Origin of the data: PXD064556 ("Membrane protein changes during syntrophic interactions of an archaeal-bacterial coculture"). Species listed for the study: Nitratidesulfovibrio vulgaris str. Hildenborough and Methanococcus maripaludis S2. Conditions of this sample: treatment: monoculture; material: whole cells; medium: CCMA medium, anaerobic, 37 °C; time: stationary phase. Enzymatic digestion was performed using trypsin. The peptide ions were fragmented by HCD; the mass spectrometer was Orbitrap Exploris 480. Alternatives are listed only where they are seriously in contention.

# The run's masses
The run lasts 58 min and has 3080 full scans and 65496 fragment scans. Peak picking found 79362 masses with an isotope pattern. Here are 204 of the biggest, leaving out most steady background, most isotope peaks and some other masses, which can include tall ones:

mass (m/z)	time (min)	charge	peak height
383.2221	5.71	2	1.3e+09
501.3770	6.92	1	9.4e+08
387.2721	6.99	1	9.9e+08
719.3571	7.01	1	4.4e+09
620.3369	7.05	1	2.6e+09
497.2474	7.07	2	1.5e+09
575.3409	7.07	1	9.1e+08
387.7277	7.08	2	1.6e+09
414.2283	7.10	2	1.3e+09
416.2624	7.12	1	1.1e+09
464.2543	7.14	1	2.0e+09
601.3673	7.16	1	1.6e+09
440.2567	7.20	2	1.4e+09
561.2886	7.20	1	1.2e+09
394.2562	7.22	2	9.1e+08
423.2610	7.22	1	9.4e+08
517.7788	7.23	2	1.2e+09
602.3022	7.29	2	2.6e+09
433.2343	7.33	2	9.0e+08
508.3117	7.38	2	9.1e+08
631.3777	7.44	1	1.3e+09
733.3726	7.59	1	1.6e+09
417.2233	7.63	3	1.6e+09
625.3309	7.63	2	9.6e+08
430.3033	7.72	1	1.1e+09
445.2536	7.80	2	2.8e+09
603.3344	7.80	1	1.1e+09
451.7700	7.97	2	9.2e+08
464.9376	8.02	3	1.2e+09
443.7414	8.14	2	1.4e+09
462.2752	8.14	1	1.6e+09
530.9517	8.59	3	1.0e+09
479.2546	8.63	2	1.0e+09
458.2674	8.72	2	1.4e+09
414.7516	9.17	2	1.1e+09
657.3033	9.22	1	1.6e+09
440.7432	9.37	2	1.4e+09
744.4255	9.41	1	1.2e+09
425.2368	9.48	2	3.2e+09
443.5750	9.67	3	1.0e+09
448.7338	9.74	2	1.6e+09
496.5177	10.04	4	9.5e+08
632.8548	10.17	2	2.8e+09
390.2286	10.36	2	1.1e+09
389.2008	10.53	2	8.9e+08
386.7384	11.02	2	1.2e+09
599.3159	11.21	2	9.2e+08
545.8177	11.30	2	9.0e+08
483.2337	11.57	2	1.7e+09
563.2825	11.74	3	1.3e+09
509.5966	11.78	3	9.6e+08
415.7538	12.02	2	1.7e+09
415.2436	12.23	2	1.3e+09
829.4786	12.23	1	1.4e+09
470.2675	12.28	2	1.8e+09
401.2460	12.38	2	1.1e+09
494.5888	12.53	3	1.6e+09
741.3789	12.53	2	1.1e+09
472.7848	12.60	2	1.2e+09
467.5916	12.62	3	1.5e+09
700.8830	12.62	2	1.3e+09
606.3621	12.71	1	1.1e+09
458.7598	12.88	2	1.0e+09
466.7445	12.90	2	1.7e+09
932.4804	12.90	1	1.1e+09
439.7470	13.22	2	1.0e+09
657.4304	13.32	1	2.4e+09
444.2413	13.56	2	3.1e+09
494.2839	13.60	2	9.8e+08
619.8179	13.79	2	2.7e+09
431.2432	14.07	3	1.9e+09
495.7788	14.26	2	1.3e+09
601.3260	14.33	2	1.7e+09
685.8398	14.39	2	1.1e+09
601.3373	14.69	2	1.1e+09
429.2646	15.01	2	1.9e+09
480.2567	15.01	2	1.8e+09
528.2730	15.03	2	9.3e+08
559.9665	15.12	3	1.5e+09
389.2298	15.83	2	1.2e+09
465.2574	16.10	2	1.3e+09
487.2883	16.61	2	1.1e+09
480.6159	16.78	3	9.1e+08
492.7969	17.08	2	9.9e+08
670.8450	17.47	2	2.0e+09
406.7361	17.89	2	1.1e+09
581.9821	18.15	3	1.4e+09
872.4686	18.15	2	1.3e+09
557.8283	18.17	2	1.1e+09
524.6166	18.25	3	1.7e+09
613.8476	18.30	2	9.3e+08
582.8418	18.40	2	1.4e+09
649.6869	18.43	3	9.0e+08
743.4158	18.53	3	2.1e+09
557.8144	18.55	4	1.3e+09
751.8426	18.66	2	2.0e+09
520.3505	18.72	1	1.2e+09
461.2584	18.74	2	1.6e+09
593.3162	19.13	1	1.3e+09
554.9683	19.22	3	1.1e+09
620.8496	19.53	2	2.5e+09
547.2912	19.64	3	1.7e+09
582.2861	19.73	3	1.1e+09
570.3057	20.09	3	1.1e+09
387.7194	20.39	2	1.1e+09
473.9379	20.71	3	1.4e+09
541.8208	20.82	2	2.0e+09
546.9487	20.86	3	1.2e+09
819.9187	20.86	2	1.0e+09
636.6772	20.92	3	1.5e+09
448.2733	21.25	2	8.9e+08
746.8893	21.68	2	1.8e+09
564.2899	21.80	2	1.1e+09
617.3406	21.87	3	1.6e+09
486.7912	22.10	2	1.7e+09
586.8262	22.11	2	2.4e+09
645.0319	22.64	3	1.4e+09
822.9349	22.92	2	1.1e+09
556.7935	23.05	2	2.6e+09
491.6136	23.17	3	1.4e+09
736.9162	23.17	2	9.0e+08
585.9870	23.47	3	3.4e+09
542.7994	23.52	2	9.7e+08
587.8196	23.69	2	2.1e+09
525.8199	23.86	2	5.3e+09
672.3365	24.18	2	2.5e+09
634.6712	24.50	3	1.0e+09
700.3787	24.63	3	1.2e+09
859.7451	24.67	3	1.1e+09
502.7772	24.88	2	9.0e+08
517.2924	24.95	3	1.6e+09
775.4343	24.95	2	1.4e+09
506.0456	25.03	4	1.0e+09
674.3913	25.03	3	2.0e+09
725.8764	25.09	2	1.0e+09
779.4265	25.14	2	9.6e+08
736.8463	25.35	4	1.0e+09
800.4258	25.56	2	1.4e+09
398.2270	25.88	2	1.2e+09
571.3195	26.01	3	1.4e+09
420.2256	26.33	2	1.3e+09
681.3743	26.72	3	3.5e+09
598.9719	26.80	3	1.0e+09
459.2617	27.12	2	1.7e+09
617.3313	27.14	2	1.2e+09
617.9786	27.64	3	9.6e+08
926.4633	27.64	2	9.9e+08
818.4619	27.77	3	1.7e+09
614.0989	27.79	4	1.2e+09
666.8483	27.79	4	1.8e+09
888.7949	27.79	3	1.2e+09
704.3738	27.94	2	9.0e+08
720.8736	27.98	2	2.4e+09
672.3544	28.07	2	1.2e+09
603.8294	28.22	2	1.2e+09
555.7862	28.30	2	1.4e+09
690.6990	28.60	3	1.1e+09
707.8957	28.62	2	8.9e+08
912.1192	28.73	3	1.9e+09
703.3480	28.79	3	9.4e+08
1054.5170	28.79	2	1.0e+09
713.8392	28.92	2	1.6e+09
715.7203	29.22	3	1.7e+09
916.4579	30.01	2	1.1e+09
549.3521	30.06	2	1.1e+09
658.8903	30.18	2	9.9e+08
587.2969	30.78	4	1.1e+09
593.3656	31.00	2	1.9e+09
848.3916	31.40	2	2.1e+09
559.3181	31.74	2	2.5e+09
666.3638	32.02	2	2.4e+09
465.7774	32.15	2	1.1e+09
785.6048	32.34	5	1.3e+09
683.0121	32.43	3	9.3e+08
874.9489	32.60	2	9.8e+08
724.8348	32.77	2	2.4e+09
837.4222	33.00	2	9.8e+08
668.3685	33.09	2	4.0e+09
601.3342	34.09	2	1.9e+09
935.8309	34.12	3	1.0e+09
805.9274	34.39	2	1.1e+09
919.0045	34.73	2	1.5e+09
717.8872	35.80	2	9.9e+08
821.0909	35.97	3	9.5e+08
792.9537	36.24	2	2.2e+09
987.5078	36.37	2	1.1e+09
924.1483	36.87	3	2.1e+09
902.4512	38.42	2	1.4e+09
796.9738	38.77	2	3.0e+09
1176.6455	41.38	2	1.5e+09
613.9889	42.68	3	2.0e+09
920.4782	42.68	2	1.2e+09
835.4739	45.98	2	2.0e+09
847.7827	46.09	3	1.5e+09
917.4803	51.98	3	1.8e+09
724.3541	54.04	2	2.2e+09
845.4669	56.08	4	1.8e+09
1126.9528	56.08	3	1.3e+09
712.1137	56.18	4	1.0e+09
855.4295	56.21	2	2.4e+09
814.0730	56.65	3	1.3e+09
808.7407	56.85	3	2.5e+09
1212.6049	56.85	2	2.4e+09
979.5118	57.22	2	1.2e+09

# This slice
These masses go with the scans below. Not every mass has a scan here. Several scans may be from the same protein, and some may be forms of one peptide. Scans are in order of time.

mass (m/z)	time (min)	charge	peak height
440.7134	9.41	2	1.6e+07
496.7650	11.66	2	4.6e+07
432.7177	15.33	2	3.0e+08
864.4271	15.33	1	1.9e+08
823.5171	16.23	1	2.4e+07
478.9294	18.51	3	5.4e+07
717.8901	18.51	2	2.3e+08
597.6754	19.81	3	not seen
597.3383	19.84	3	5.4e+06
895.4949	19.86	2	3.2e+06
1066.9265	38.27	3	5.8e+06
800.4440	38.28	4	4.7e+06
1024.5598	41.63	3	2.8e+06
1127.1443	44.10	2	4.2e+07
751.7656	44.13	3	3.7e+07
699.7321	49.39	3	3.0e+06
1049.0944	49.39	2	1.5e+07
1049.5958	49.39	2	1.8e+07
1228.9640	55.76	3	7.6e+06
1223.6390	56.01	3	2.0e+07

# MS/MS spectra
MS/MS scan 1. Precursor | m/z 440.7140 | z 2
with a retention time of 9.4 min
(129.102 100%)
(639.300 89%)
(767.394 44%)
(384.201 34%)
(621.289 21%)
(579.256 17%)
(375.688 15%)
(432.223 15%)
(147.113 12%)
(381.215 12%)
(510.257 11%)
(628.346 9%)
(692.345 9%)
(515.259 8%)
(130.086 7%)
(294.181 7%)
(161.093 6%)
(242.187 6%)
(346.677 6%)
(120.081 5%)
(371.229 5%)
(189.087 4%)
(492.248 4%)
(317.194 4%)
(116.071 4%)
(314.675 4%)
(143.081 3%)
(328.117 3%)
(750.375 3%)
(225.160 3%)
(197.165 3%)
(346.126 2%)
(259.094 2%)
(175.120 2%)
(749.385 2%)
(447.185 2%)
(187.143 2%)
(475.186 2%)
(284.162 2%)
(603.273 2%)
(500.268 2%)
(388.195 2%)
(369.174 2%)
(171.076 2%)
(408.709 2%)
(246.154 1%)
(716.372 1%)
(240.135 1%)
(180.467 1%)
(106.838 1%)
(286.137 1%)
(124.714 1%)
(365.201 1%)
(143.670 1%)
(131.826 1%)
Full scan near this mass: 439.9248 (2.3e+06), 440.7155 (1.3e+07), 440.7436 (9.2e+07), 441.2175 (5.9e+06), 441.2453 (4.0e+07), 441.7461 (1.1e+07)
Peak annotations: y1 175.12 | y2 246.15 | y3 317.19 | y4 432.22 | y5 579.26 | y6 692.35 | y6^2 346.68 | b2 189.09 | y5-CH4SO 515.26 | y6-CH4SO 628.35 | y6-CH4SO^2 314.68 | y7-H2O^2 388.20 | b2-H2O 171.08 | b3-H2O 284.16 | a2 161.09
Peptide: STLM[+15.9949]DAAR
Certainty: moderate, 75%
Also possible: STIM[+15.9949]DAAR, very weak, 10%
The I/L forms fit the peaks equally well.
Apparently also in the isolation window: LKEESFK/2 at m/z 440.74, with y1 147.11 | b2 242.19 | y2 294.18 | b3 371.23 | y3 381.22 | y4 510.26 | y5 639.30 | y6 767.39

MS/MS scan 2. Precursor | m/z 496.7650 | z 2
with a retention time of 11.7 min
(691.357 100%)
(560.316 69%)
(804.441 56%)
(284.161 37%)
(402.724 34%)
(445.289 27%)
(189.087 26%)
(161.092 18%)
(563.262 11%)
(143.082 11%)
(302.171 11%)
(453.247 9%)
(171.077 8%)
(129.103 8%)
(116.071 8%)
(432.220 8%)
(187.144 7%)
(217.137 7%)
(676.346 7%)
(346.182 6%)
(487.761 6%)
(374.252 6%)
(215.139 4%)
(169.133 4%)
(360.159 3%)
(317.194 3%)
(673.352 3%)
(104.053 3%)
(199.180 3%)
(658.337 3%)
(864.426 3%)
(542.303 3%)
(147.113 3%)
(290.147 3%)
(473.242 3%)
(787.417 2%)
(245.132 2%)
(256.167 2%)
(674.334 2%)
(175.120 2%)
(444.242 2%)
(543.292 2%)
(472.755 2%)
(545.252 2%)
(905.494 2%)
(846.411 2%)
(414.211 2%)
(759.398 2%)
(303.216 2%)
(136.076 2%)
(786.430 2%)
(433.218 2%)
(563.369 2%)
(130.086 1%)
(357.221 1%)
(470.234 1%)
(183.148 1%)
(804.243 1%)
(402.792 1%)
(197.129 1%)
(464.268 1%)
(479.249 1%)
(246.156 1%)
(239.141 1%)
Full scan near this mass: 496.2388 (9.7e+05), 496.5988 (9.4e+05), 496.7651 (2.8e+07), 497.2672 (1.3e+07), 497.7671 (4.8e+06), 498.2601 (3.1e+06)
Peak annotations: y1 147.11 | y2 303.22 | y3 374.25 | y4 445.29 | y5 560.32 | y6 691.36 | y6^2 346.18 | y7 804.44 | y7^2 402.72 | y8 905.49 | y8^2 453.25 | b2 189.09 | b3 302.17 | b8 846.41 | y1-H2O 129.10 | y1-NH3 130.09 | y5-H2O 542.30 | y5-NH3 543.29 | y6-H2O 673.35 | y6-NH3 674.33 | y7-H2O 786.43 | y7-NH3 787.42 | y8-H2O^2 444.24 | b2-H2O 171.08 | b3-H2O 284.16 | a2 161.09 | parent-H2O^2 487.76 | AA internal 143.08 | TL-CO internal 187.14 | TL-H2O internal 197.13 | TL internal 215.14 | LM-CO internal 217.14 | LM internal 245.13 | LMD internal 360.16 | DAAR internal 414.21 | imm. M 104.05
Peptide: STLMDAARK
Certainty: strong, 85%
Also possible: STIMDAARK, very weak, 15%
The I/L forms fit the peaks equally well.

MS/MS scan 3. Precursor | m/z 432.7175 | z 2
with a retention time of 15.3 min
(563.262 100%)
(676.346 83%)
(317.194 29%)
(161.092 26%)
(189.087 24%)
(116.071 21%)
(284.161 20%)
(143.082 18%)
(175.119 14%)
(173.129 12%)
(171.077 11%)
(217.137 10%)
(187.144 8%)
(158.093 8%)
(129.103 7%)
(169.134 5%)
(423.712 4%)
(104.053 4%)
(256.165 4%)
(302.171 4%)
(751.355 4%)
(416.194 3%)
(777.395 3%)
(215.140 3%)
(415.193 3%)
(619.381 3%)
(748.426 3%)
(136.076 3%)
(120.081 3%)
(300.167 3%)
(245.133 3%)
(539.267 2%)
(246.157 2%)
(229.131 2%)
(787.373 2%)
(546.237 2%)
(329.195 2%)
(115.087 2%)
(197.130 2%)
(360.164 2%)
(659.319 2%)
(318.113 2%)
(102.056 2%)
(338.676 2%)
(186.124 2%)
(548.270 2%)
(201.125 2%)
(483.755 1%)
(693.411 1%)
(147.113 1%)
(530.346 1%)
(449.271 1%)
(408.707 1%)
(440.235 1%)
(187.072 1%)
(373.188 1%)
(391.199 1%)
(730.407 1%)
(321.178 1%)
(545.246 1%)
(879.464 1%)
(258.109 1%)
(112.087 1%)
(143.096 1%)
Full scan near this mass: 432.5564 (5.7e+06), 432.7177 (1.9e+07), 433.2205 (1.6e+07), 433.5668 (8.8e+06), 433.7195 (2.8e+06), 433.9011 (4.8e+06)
Against scan 2, this peptide measures about 128.10 Da lighter. Recurring here: that scan's b2 and b3. Moved by the same mass: scan 2's y2 to 175.12 (y1 here), y3 to 246.16 (y2 here), y4 to 317.19 (y3 here), y6 to 563.26 (y5 here), y7 to 676.35 (y6 here).
Peak annotations: y1 175.12 | y2 246.16 | y3 317.19 | y5 563.26 | y6 676.35 | y6^2 338.68 | y7 777.40 | b2 189.09 | b3 302.17 | y1-NH3 158.09 | y2-NH3 229.13 | y3-NH3 300.17 | y5-H2O 545.25 | y5-NH3 546.24 | y6-NH3 659.32 | b2-H2O 171.08 | b3-H2O 284.16 | a2 161.09 | parent-H2O^2 423.71 | AA-CO internal 115.09 | AA internal 143.08 | DA internal 187.07 | TL-CO internal 187.14 | TL-H2O internal 197.13 | TL internal 215.14 | LM-CO internal 217.14 | LM internal 245.13 | DAA internal 258.11 | MDA internal 318.11 | imm. M 104.05 | imm. R-NH3 112.09
Peptide: STLMDAAR
Certainty: strong, 85%
Also possible: STIMDAAR, very weak, 15%
The I/L forms fit the peaks equally well.
Apparently also in the isolation window: SIESMEGLKSSK/3 at m/z 432.56, with y1 147.11 | b2 201.13 | y3 321.18 | y4 449.27 | y6 619.38 | y7 748.43 | y8 879.46

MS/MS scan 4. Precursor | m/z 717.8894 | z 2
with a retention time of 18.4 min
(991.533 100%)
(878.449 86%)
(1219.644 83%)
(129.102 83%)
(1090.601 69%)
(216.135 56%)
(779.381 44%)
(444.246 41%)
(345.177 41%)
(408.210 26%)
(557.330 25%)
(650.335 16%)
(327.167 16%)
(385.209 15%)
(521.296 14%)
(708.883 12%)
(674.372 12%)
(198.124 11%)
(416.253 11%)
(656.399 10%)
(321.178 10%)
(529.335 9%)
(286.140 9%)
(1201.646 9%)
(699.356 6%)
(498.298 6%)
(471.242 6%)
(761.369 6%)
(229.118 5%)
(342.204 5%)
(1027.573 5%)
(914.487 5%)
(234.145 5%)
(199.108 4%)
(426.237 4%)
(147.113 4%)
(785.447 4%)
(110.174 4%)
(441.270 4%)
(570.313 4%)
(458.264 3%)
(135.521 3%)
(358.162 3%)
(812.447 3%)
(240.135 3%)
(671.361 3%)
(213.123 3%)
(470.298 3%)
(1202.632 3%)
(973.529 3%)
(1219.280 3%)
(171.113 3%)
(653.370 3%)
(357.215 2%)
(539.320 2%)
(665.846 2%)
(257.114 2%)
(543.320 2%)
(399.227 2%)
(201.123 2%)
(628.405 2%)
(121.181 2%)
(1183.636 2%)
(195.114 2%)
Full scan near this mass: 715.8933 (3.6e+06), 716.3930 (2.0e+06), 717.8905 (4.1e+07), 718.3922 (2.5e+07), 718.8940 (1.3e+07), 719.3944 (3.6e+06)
Peak annotations: y1 147.11 | y2 234.15 | y3 321.18 | y4 408.21 | y5 521.30 | y6 650.34 | y7 779.38 | y8 878.45 | y9 991.53 | y10 1090.60 | y11 1219.64 | y12^2 674.37 | b2 216.14 | b3 345.18 | b4 444.25 | b5 557.33 | b6 656.40 | b7 785.45 | b8 914.49 | b9 1027.57 | y1-H2O 129.10 | y7-H2O 761.37 | y9-H2O 973.53 | b2-H2O 198.12 | b2-NH3 199.11 | b3-H2O 327.17 | b4-H2O 426.24 | b5-H2O 539.32 | a4 416.25 | a5 529.34 | a6 628.41 | parent-H2O^2 708.88 | IS internal 201.12 | EV internal 229.12 | EVI internal 342.20 | KEV internal 357.22 | VEE internal 358.16 | EVIV internal 441.27 | KEVI internal 470.30
Peptide: SKEVIVEEISSSK
Certainty: very strong, 99%

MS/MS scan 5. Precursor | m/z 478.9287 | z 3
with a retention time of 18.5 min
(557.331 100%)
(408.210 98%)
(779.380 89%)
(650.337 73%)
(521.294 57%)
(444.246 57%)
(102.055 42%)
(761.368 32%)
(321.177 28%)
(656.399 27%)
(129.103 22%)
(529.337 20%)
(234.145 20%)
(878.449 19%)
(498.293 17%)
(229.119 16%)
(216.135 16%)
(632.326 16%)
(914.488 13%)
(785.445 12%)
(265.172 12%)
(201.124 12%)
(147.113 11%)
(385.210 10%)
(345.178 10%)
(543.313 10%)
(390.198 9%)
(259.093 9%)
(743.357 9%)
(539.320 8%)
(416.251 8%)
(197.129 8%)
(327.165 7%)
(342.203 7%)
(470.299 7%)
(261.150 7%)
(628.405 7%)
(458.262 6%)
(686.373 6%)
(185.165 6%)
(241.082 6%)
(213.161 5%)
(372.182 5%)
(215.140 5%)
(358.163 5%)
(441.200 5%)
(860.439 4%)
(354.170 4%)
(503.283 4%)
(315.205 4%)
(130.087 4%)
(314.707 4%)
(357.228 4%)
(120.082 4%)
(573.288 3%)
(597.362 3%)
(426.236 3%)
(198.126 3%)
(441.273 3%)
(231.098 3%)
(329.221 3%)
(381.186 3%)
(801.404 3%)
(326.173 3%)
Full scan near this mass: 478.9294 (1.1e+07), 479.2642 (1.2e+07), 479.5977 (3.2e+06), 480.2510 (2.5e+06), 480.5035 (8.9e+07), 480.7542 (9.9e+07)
Same neutral mass as scan 4, in a different charge state and at about the same time. Shared peaks include that scan's y1, y2, y3, y4, y5, y6, y7 and y8.
Peak annotations: y1 147.11 | y2 234.15 | y3 321.18 | y4 408.21 | y5 521.29 | y5^2 261.15 | y6 650.34 | y7 779.38 | y7^2 390.20 | y8 878.45 | b2 216.14 | b3 345.18 | b4 444.25 | b5 557.33 | b6 656.40 | b7 785.45 | b8 914.49 | y1-H2O 129.10 | y1-NH3 130.09 | y5-H2O 503.28 | y6-H2O 632.33 | y7-H2O 761.37 | y7-H2O^2 381.19 | y8-H2O 860.44 | b2-H2O 198.13 | b3-H2O 327.17 | b4-H2O 426.24 | b5-H2O 539.32 | a4 416.25 | a5 529.34 | a6 628.41 | VI-CO internal 185.17 | IS internal 201.12 | VI internal 213.16 | EV internal 229.12 | EE-CO internal 231.10 | EE-H2O internal 241.08 | EE internal 259.09 | EVI internal 342.20 | VEE internal 358.16 | EVIV internal 441.27 | KEVI internal 470.30 | imm. E 102.06
Peptide: SKEVIVEEISSSK
Certainty: very strong, 99%

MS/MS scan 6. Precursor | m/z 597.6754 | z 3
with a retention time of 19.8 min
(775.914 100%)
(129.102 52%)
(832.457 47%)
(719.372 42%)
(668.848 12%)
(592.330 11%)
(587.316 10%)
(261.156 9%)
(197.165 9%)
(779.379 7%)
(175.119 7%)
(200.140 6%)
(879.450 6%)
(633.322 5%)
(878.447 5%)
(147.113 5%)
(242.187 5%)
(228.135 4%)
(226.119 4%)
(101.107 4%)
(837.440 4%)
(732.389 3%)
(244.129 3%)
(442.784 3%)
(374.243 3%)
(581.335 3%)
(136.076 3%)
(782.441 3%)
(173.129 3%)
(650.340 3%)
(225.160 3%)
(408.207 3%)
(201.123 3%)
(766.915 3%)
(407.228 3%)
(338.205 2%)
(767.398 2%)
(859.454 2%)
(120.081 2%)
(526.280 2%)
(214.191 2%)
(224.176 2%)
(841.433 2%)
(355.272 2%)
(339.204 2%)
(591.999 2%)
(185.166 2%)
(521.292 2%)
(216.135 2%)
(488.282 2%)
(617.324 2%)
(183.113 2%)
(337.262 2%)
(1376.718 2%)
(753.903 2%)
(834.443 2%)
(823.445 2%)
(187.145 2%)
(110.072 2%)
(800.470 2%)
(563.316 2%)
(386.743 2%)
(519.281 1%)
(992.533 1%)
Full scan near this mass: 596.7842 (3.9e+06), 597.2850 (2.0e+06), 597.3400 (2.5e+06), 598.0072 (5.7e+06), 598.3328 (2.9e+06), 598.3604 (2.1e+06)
Peak annotations: y1 147.11 | y4 408.21 | y5 521.29 | y6 650.34 | y7 779.38 | y8 878.45 | b2 228.14 | y1-H2O 129.10 | y2-H2O 216.14 | b3-NH3 339.20 | b7-NH3 782.44 | a2 200.14 | imm. K 101.11 | y8 iso1 879.45
Peptide: NLKSKEVIVEEISSSK at M+1
Certainty: strong, 90%

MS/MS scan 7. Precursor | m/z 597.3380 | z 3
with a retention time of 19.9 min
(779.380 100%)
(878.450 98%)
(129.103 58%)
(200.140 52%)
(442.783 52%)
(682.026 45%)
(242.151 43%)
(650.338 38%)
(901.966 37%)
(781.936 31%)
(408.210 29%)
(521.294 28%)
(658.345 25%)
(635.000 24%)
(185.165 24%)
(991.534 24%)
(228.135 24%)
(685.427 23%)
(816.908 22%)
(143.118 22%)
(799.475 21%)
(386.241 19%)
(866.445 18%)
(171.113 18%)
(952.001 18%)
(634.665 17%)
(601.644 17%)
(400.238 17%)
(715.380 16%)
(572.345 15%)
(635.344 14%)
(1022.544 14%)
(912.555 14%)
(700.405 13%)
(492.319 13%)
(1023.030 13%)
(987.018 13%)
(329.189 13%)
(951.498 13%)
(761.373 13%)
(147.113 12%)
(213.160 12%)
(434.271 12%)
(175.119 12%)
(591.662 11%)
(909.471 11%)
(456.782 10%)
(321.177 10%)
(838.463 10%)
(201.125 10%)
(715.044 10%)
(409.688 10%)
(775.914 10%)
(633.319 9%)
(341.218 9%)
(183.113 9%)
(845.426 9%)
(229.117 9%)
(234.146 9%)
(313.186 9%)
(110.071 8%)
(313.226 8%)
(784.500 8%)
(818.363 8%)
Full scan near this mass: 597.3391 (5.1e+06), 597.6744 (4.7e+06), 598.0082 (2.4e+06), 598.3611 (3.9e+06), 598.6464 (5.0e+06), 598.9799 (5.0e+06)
Against scan 5, this peptide measures about 355.23 Da heavier. Recurring here: that scan's y1, y2, y3, y4, y5, y6, y7 and y8. Moved by the same mass: scan 5's b3 to 700.41 (b6 here), b4 to 799.48 (b7 here), b5 to 912.56 (b8 here).
Peak annotations: y1 147.11 | y2 234.15 | y3 321.18 | y4 408.21 | y5 521.29 | y6 650.34 | y7 779.38 | y8 878.45 | y9 991.53 | y14^2 781.94 | b2 228.14 | b6 700.41 | b7 799.48 | b7^2 400.24 | b8 912.56 | b8^2 456.78 | y1-H2O 129.10 | y7-H2O 761.37 | a2 200.14 | parent-NH3^3 591.66 | IS-H2O internal 183.11 | VI-CO internal 185.17 | IS internal 201.13 | VI internal 213.16 | EV internal 229.12
Peptide: NLKSKEVIVEEISSSK
Certainty: very strong, 99%

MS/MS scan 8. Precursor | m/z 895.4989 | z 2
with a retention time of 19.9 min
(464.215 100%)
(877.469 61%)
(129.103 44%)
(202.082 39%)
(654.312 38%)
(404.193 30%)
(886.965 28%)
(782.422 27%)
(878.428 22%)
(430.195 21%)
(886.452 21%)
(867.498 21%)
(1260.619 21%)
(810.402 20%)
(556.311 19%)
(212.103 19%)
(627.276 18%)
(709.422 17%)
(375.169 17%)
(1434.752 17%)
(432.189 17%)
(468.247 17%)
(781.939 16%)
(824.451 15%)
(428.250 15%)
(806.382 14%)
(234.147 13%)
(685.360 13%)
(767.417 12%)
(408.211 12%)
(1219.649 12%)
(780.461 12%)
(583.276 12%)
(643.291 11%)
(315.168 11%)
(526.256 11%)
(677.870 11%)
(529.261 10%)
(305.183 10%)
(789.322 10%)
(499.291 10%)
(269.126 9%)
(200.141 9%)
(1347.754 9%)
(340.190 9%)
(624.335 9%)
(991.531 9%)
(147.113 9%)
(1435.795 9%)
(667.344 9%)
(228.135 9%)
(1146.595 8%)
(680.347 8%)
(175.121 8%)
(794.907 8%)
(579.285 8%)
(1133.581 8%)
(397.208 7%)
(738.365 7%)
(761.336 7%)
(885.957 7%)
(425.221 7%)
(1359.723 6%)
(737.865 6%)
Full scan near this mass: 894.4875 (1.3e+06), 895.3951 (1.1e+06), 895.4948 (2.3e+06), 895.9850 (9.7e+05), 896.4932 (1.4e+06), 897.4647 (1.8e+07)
The same neutral mass as scan 7, in a different charge state and at about the same time. Recurring here: that scan's b2, y1, y2, y4, y9 and y14^2.
Peak annotations: y1 147.11 | y2 234.15 | y4 408.21 | y9 991.53 | y11 1219.65 | y12 1347.75 | y14^2 781.94 | b2 228.14 | y1-H2O 129.10 | a2 200.14
Peptide: NLKSKEVIVEEISSSK
Certainty: strong, 90%

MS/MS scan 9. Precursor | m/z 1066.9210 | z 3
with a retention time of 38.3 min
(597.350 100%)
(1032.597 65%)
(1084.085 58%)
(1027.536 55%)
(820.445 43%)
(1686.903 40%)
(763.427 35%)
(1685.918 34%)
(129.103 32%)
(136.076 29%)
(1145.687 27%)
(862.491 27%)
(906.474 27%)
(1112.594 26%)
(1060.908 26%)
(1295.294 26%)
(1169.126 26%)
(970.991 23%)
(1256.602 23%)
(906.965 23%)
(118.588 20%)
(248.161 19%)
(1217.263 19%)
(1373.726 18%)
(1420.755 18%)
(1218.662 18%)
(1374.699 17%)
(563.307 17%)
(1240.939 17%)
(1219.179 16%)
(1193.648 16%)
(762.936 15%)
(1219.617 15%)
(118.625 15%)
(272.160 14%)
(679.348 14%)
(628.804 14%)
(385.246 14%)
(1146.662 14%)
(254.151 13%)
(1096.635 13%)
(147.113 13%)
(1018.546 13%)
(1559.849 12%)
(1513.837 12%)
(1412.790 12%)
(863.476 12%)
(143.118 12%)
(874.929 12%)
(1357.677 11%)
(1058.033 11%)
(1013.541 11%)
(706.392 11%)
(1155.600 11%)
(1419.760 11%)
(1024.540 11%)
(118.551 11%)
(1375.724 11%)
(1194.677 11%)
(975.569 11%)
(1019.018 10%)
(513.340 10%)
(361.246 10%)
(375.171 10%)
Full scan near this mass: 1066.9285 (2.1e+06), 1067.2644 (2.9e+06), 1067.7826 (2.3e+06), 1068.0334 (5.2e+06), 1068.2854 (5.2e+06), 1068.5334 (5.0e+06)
Peak annotations: y1 147.11 | y2 248.16 | y3 361.25 | y5 563.31 | y7 763.43 | y8 862.49 | y9 975.57 | y10 1032.60 | y11 1145.69 | y15 1559.85 | y26^2 1412.79 | b3 375.17 | b12^2 706.39 | b13^2 762.94 | b14^2 820.45 | b16^2 906.47 | b17^2 970.99 | b18^2 1027.54 | b19^2 1084.09 | b20^2 1112.59 | b21^2 1169.13 | b22^2 1218.66 | b26^2 1419.76 | y1-H2O 129.10 | b18-H2O^2 1018.55 | b18-NH3^2 1019.02 | parent-H2O^3 1060.91
Peptide: KMDTENVKRLPVIDGDELLGIVTVSDITK
Certainty: very strong, 99%

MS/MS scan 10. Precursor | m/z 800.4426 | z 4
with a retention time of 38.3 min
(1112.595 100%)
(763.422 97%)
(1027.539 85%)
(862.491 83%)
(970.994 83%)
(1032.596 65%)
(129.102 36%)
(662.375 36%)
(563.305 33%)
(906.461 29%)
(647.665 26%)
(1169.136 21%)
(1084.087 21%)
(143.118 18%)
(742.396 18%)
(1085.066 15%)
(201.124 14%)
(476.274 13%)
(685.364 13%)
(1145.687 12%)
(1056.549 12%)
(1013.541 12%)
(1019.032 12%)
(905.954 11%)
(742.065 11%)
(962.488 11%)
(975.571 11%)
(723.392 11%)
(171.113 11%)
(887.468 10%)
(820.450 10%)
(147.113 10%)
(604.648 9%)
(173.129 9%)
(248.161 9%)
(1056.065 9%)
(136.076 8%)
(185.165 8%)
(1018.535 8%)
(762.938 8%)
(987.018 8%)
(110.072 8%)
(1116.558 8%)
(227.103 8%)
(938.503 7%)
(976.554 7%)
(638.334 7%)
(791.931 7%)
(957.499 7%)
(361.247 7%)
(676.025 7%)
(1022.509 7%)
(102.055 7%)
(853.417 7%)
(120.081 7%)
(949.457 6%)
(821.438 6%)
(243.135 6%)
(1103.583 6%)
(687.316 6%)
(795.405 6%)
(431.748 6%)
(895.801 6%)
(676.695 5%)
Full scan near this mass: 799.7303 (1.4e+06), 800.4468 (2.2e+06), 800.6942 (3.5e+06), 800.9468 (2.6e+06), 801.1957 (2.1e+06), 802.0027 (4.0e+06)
The same neutral mass as scan 9, at another charge and at about the same time. Shared peaks include scan 9's y2, y3, y5, y7, y8, y9, y10 and y11.
Peak annotations: y1 147.11 | y2 248.16 | y3 361.25 | y4 476.27 | y5 563.31 | y6 662.38 | y7 763.42 | y8 862.49 | y8^2 431.75 | y9 975.57 | y10 1032.60 | y11 1145.69 | b13^2 762.94 | b14^2 820.45 | b16^2 906.46 | b16^3 604.65 | b17^2 970.99 | b17^3 647.67 | b18^2 1027.54 | b18^3 685.36 | b19^2 1084.09 | b20^2 1112.60 | b20^3 742.07 | b21^2 1169.14 | y1-H2O 129.10 | b17-NH3^2 962.49 | b18-H2O^2 1018.54 | b18-NH3^2 1019.03 | b20-H2O^2 1103.58 | LG-CO internal 143.12 | LG internal 171.11 | VT-CO internal 173.13 | VT internal 201.12 | EL internal 243.14 | imm. E 102.06 | b20^3 iso1 742.40
Peptide: KMDTENVKRLPVIDGDELLGIVTVSDITK
Certainty: very strong, 99%

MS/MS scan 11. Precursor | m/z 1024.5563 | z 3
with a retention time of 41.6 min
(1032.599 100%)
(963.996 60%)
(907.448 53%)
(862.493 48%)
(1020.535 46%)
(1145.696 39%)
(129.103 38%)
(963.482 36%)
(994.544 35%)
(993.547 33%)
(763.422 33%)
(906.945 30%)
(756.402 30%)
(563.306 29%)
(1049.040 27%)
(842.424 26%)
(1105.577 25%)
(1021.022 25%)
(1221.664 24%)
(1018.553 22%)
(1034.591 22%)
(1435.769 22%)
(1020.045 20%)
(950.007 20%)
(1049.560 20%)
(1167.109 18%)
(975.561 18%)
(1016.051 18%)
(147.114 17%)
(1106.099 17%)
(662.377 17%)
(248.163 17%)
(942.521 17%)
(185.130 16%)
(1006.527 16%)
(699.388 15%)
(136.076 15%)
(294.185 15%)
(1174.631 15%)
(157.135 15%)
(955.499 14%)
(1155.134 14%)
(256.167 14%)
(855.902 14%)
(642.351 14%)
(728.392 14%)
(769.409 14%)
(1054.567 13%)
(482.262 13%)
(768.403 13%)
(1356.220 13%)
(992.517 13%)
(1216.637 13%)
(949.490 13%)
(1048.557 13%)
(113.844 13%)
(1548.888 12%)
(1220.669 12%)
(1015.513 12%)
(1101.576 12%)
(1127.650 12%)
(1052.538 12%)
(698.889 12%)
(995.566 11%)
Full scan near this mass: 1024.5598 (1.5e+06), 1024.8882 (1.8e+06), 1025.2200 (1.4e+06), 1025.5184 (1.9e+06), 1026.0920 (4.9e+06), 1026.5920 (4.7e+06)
Peak annotations: y1 147.11 | y2 248.16 | y5 563.31 | y6 662.38 | y7 763.42 | y8 862.49 | y9 975.56 | y10 1032.60 | y11 1145.70 | b11^2 642.35 | b12^2 698.89 | b13^2 756.40 | b15^2 842.42 | b16^2 906.95 | b17^2 963.48 | b18^2 1020.05 | b19^2 1048.56 | y1-H2O 129.10 | y11-H2O 1127.65 | parent-NH3^3 1018.55 | PVIDG internal 482.26 | b12^2 iso1 699.39 | b16^2 iso1 907.45
Peptide: MDTENVKRLPVIDGDELLGIVTVSDITK at M+1
Certainty: very strong, 99%

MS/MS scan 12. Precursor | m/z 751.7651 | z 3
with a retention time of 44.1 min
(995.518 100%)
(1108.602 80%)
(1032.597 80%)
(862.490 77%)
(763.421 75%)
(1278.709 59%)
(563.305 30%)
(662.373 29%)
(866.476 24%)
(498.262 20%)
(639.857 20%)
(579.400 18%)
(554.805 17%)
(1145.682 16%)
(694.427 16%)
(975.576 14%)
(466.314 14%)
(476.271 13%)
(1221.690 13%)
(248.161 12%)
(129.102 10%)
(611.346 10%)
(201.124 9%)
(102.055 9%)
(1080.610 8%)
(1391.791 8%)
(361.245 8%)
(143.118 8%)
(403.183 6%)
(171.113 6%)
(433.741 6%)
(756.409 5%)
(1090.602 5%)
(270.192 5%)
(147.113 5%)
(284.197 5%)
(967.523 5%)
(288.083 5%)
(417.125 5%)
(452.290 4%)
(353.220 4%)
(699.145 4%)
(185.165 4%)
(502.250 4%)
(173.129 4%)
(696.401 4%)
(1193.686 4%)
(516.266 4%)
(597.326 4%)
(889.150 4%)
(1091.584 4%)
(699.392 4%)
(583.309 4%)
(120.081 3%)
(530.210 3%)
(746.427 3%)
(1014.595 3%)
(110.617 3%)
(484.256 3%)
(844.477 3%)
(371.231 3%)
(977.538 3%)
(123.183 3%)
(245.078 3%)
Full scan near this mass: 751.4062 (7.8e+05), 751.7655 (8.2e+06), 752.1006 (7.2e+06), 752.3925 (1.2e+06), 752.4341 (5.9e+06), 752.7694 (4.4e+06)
Compared with scan 9, this peptide measures about 945.47 Da lighter. Shared peaks include scan 9's y2, y3, y5, y7, y8, y9, y10 and y11. Shifted by that mass, divided by the ion's charge: that scan's b16^2 to 433.74 (b8^2 here), b17^2 to 498.26 (b9^2 here), b18^2 to 554.81 (b10^2 here), b19^2 to 611.35 (b11^2 here), b20^2 to 639.86 (b12^2 here).
Peak annotations: y1 147.11 | y2 248.16 | y3 361.25 | y4 476.27 | y5 563.31 | y6 662.37 | y7 763.42 | y8 862.49 | y9 975.58 | y10 1032.60 | y11 1145.68 | b2 270.19 | b4 466.31 | b5 579.40 | b6 694.43 | b8 866.48 | b8^2 433.74 | b9 995.52 | b9^2 498.26 | b10 1108.60 | b10^2 554.81 | b11 1221.69 | b11^2 611.35 | b12 1278.71 | b12^2 639.86 | b13 1391.79 | b13^2 696.40 | y1-H2O 129.10 | y8-H2O 844.48 | b10-NH3 1091.58 | a9 967.52 | a10 1080.61 | a11 1193.69 | LG-CO internal 143.12 | LG internal 171.11 | VT-CO internal 173.13 | VT internal 201.12 | DE internal 245.08 | LLG internal 284.20 | DGD internal 288.08 | GIVT internal 371.23 | TVSD internal 403.18 | DGDE internal 417.13 | imm. E 102.06
Peptide: RLPVIDGDELLGIVTVSDITK
Certainty: very strong, 99%

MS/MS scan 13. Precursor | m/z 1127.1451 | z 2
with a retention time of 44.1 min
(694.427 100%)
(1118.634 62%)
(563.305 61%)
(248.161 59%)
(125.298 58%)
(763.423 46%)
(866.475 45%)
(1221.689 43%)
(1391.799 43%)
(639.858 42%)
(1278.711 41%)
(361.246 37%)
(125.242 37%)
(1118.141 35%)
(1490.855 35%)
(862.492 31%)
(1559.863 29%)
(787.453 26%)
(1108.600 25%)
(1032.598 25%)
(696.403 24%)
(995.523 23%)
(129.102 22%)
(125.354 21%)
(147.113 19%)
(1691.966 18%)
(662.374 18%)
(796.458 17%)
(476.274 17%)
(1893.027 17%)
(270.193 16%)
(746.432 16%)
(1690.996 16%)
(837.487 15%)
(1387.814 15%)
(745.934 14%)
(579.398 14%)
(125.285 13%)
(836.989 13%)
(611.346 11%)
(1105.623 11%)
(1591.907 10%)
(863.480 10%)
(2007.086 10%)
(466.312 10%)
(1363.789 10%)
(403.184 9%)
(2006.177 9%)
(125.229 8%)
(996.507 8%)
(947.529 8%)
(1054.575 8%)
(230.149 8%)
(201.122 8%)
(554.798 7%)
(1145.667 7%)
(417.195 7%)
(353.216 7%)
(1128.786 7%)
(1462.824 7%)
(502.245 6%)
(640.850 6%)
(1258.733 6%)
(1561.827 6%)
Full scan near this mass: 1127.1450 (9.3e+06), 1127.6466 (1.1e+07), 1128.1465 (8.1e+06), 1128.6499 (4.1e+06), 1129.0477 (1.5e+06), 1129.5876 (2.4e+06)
The same neutral mass as scan 12, at another charge and at about the same time. Shared peaks include that scan's y2, y3, y4, y5, y6, y7, y8 and y10.
Peak annotations: y1 147.11 | y2 248.16 | y3 361.25 | y4 476.27 | y5 563.31 | y6 662.37 | y7 763.42 | y8 862.49 | y10 1032.60 | y13 1387.81 | y15 1559.86 | b2 270.19 | b4 466.31 | b5 579.40 | b6 694.43 | b8 866.48 | b9 995.52 | b10 1108.60 | b10^2 554.80 | b11 1221.69 | b11^2 611.35 | b12 1278.71 | b12^2 639.86 | b13 1391.80 | b13^2 696.40 | b14 1490.86 | b14^2 745.93 | b15 1591.91 | b15^2 796.46 | b16 1691.00 | b18 1893.03 | y1-H2O 129.10 | y2-H2O 230.15 | b15-H2O^2 787.45 | b16-H2O^2 836.99 | b16-NH3^2 837.49 | a13 1363.79 | parent-H2O^2 1118.14 | parent-NH3^2 1118.63 | VT internal 201.12 | TVSD internal 403.18 | b14^2 iso1 746.43
Peptide: RLPVIDGDELLGIVTVSDITK
Certainty: very strong, 99%

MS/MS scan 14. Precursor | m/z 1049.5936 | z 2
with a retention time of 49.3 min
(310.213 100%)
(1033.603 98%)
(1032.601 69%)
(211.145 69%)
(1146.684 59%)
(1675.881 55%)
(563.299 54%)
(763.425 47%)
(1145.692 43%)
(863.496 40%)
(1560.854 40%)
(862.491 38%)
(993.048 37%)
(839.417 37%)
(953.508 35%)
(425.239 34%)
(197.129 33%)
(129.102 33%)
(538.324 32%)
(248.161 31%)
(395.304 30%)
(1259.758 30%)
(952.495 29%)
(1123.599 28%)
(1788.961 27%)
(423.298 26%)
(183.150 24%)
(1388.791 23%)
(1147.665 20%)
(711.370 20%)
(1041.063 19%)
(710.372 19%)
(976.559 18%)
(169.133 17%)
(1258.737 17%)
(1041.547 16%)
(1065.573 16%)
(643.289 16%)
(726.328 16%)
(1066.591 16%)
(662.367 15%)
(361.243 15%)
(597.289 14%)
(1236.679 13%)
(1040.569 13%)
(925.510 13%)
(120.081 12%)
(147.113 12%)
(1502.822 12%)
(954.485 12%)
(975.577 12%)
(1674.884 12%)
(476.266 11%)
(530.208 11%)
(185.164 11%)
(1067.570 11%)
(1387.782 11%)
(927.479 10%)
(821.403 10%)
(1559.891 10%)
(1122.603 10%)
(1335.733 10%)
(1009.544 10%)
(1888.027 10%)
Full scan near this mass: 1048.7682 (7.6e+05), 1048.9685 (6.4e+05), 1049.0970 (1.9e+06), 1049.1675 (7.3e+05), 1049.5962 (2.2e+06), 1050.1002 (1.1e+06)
Peak annotations: y1 147.11 | y2 248.16 | y3 361.24 | y4 476.27 | y5 563.30 | y6 662.37 | y7 763.43 | y8 862.49 | y9 975.58 | y10 1032.60 | y11 1145.69 | y12 1258.74 | y13 1387.78 | y14 1502.82 | y16 1674.88 | b2 211.15 | b3 310.21 | b4 423.30 | b5 538.32 | b7 710.37 | b8 839.42 | b9 952.50 | b10 1065.57 | b11 1122.60 | y1-H2O 129.10 | b8-H2O 821.40 | a2 183.15 | a4 395.30 | parent-NH3^2 1040.57 | PV-CO internal 169.13 | PV internal 197.13 | PVID internal 425.24 | PVIDGD internal 597.29 | b7 iso1 711.37 | y8 iso1 863.50 | y10 iso1 1033.60 | parent-NH3^2 iso1 1041.06 | b11 iso1 1123.60 | y13 iso1 1388.79 | y16 iso1 1675.88
Peptide: LPVIDGDELLGIVTVSDITK at M+1
Certainty: very strong, 99%

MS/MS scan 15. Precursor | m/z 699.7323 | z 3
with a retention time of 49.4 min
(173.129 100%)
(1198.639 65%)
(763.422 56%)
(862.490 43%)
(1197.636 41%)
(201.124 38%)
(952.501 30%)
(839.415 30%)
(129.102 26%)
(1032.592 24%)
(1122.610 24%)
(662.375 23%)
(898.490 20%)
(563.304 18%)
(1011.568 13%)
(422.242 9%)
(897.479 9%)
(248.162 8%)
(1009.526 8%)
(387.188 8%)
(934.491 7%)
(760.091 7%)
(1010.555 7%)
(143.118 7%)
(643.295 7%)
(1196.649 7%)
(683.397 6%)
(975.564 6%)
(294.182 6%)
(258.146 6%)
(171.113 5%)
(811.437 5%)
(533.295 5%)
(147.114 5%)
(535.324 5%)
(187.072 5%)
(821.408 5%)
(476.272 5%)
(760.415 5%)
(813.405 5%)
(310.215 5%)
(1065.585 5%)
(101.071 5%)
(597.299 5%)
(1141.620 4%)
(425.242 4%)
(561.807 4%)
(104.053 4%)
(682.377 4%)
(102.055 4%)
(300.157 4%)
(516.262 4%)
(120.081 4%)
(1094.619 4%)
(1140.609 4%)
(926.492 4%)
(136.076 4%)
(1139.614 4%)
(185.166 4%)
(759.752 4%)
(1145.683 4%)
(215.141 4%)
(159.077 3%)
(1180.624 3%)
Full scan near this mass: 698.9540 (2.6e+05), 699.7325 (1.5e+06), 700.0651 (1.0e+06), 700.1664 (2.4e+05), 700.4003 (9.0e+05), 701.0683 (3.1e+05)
Compared with scan 12, this peptide measures about 156.10 Da lighter. Recurring here: scan 12's y4, y5, y6, y7, y8, y9, y10 and y11. Moved by the same mass: that scan's b4 to 310.22 (b3 here), b9 to 839.42 (b8 here), b10 to 952.50 (b9 here), b11 to 1065.59 (b10 here), b12 to 1122.61 (b11 here).
Peak annotations: y1 147.11 | y2 248.16 | y4 476.27 | y5 563.30 | y6 662.38 | y7 763.42 | y8 862.49 | y9 975.56 | y10 1032.59 | y11 1145.68 | b3 310.22 | b8 839.42 | b9 952.50 | b10 1065.59 | b11 1122.61 | y1-H2O 129.10 | b8-H2O 821.41 | b9-H2O 934.49 | a11 1094.62 | PVID internal 425.24 | imm. E 102.06
Peptide: LPVIDGDELLGIVTVSDITK
Certainty: very strong, 99%

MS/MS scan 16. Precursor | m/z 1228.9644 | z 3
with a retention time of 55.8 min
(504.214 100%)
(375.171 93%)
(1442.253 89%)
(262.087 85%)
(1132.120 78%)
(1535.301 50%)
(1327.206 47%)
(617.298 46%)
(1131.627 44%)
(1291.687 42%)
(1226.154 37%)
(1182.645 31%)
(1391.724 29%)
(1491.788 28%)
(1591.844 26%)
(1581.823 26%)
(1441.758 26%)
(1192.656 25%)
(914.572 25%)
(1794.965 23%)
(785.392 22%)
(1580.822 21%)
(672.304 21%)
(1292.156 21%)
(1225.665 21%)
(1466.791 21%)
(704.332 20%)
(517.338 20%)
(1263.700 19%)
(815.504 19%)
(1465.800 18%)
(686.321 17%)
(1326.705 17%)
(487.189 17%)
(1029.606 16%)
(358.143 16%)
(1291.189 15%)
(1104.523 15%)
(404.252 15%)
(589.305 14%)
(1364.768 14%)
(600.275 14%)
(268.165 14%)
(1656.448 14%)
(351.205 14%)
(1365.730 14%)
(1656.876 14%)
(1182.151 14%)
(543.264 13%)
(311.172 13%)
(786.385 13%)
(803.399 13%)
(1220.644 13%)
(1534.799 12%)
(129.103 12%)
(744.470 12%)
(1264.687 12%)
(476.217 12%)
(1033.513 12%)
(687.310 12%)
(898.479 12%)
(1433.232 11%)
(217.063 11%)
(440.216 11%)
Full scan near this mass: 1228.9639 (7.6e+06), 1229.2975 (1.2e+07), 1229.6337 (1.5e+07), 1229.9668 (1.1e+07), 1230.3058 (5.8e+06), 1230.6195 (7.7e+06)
Peak annotations: y3 404.25 | y4 517.34 | y6 744.47 | y7 815.50 | y8 914.57 | y9 1029.61 | y10 1192.66 | y11 1263.70 | y12 1364.77 | y13 1465.80 | y14 1580.82 | y16 1794.97 | y21^2 1131.63 | y22^2 1182.15 | y23^2 1225.67 | y24^2 1291.19 | y25^2 1326.71 | y27^2 1441.76 | y29^2 1534.80 | b2 262.09 | b3 375.17 | b4 504.21 | b5 617.30 | b6 704.33 | b7 803.40 | b10 1104.52 | y1-H2O 129.10 | y27-NH3^2 1433.23 | b3-CH4SO 311.17 | b3-NH3 358.14 | b4-CH4SO 440.22 | b4-NH3 487.19 | b5-NH3 600.28 | b6-H2O 686.32 | b6-NH3 687.31 | b7-H2O 785.39 | b7-NH3 786.39 | a4 476.22 | a5 589.31 | PVA internal 268.17 | y21^2 iso1 1132.12 | y22^2 iso1 1182.65 | y24^2 iso1 1291.69 | y25^2 iso1 1327.21 | y13 iso1 1466.79 | y14 iso1 1581.82
Peptide: M[+15.9949]NLELSVTEAMSTPVATVTLDTTAYDVANILKEK
Certainty: very strong, 99%

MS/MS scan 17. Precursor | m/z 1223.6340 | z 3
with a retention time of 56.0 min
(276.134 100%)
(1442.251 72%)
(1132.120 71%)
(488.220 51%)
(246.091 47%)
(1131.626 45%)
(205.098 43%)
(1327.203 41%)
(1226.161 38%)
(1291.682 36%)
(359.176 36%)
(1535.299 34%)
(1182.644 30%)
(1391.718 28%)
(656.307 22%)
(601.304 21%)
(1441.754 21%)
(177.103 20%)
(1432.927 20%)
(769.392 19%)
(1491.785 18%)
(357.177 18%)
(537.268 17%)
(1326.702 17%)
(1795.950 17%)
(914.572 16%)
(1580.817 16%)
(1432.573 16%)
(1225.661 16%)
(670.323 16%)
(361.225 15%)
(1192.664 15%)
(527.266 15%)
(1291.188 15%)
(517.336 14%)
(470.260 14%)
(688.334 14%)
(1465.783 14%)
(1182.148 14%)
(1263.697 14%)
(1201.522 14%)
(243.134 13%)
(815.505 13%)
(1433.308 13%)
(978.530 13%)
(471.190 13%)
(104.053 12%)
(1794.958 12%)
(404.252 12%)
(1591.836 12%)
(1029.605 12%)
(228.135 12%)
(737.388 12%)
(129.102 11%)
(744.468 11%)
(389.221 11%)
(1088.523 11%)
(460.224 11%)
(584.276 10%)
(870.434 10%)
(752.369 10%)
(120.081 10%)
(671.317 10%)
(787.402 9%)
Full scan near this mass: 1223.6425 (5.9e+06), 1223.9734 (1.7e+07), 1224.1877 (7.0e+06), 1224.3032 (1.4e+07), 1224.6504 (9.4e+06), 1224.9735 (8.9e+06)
Against scan 16, the neutral mass is about 15.99 Da lighter. The peaks in common include that scan's y14, y16, y21^2, y22^2, y23^2, y24^2, y25^2 and y27^2. Shifted by that mass: scan 16's b2 to 246.09, b3 to 359.18, b4 to 488.22, b5 to 601.30, b6 to 688.33.
Peak annotations: y3 404.25 | y4 517.34 | y6 744.47 | y7 815.51 | y8 914.57 | y9 1029.61 | y10 1192.66 | y11 1263.70 | y13 1465.78 | y14 1580.82 | y16 1794.96 | y21^2 1131.63 | y22^2 1182.15 | y23^2 1225.66 | y24^2 1291.19 | y25^2 1326.70 | y27^2 1441.75 | b2 246.09 | b3 359.18 | b4 488.22 | b5 601.30 | b6 688.33 | b7 787.40 | b10 1088.52 | y1-H2O 129.10 | b4-NH3 471.19 | b5-NH3 584.28 | b6-H2O 670.32 | b6-NH3 671.32 | b7-H2O 769.39 | b8-H2O 870.43 | a4 460.22 | NL internal 228.14 | LE internal 243.13 | NLE internal 357.18 | NLEL internal 470.26 | imm. M 104.05 | y21^2 iso1 1132.12 | y22^2 iso1 1182.64 | y23^2 iso1 1226.16 | y24^2 iso1 1291.68 | y25^2 iso1 1327.20 | y16 iso1 1795.95
Peptide: MNLELSVTEAMSTPVATVTLDTTAYDVANILKEK
Certainty: very strong, 99%

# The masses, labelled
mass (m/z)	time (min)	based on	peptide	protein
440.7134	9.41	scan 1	STLM[+15.9949]DAAR (I or L uncertain)	CBS domain-containing protein (Q6LXU6)
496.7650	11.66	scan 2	STLMDAARK	CBS domain-containing protein (Q6LXU6)
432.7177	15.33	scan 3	STLMDAAR	CBS domain-containing protein (Q6LXU6)
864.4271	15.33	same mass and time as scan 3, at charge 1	STLMDAAR	CBS domain-containing protein (Q6LXU6)
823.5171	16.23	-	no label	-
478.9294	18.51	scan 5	SKEVIVEEISSSK	CBS domain-containing protein (Q6LXU6)
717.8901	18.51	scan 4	SKEVIVEEISSSK	CBS domain-containing protein (Q6LXU6)
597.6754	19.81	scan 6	NLKSKEVIVEEISSSK at M+1	CBS domain-containing protein (Q6LXU6)
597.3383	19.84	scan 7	NLKSKEVIVEEISSSK	CBS domain-containing protein (Q6LXU6)
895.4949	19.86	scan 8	NLKSKEVIVEEISSSK	CBS domain-containing protein (Q6LXU6)
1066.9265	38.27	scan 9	KMDTENVKRLPVIDGDELLGIVTVSDITK	CBS domain-containing protein (Q6LXU6)
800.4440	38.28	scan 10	KMDTENVKRLPVIDGDELLGIVTVSDITK	CBS domain-containing protein (Q6LXU6)
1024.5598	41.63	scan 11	MDTENVKRLPVIDGDELLGIVTVSDITK at M+1	CBS domain-containing protein (Q6LXU6)
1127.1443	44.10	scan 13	RLPVIDGDELLGIVTVSDITK	CBS domain-containing protein (Q6LXU6)
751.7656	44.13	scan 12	RLPVIDGDELLGIVTVSDITK	CBS domain-containing protein (Q6LXU6)
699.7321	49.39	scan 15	LPVIDGDELLGIVTVSDITK	CBS domain-containing protein (Q6LXU6)
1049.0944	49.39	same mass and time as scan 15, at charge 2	LPVIDGDELLGIVTVSDITK	CBS domain-containing protein (Q6LXU6)
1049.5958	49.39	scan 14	LPVIDGDELLGIVTVSDITK at M+1	CBS domain-containing protein (Q6LXU6)
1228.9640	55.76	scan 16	M[+15.9949]NLELSVTEAMSTPVATVTLDTTAYDVANILKEK	CBS domain-containing protein (Q6LXU6)
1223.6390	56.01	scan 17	MNLELSVTEAMSTPVATVTLDTTAYDVANILKEK	CBS domain-containing protein (Q6LXU6)

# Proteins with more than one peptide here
- Scans 1, 2, 3, 4, 5, 6, 7, 8, 9, 10, 11, 12, 13, 14, 15, 16 and 17: 9 peptides of CBS domain-containing protein (MMP1251, Q6LXU6). These scans cover residues 1-34, 65-80 and 88-124 of its 186 residues.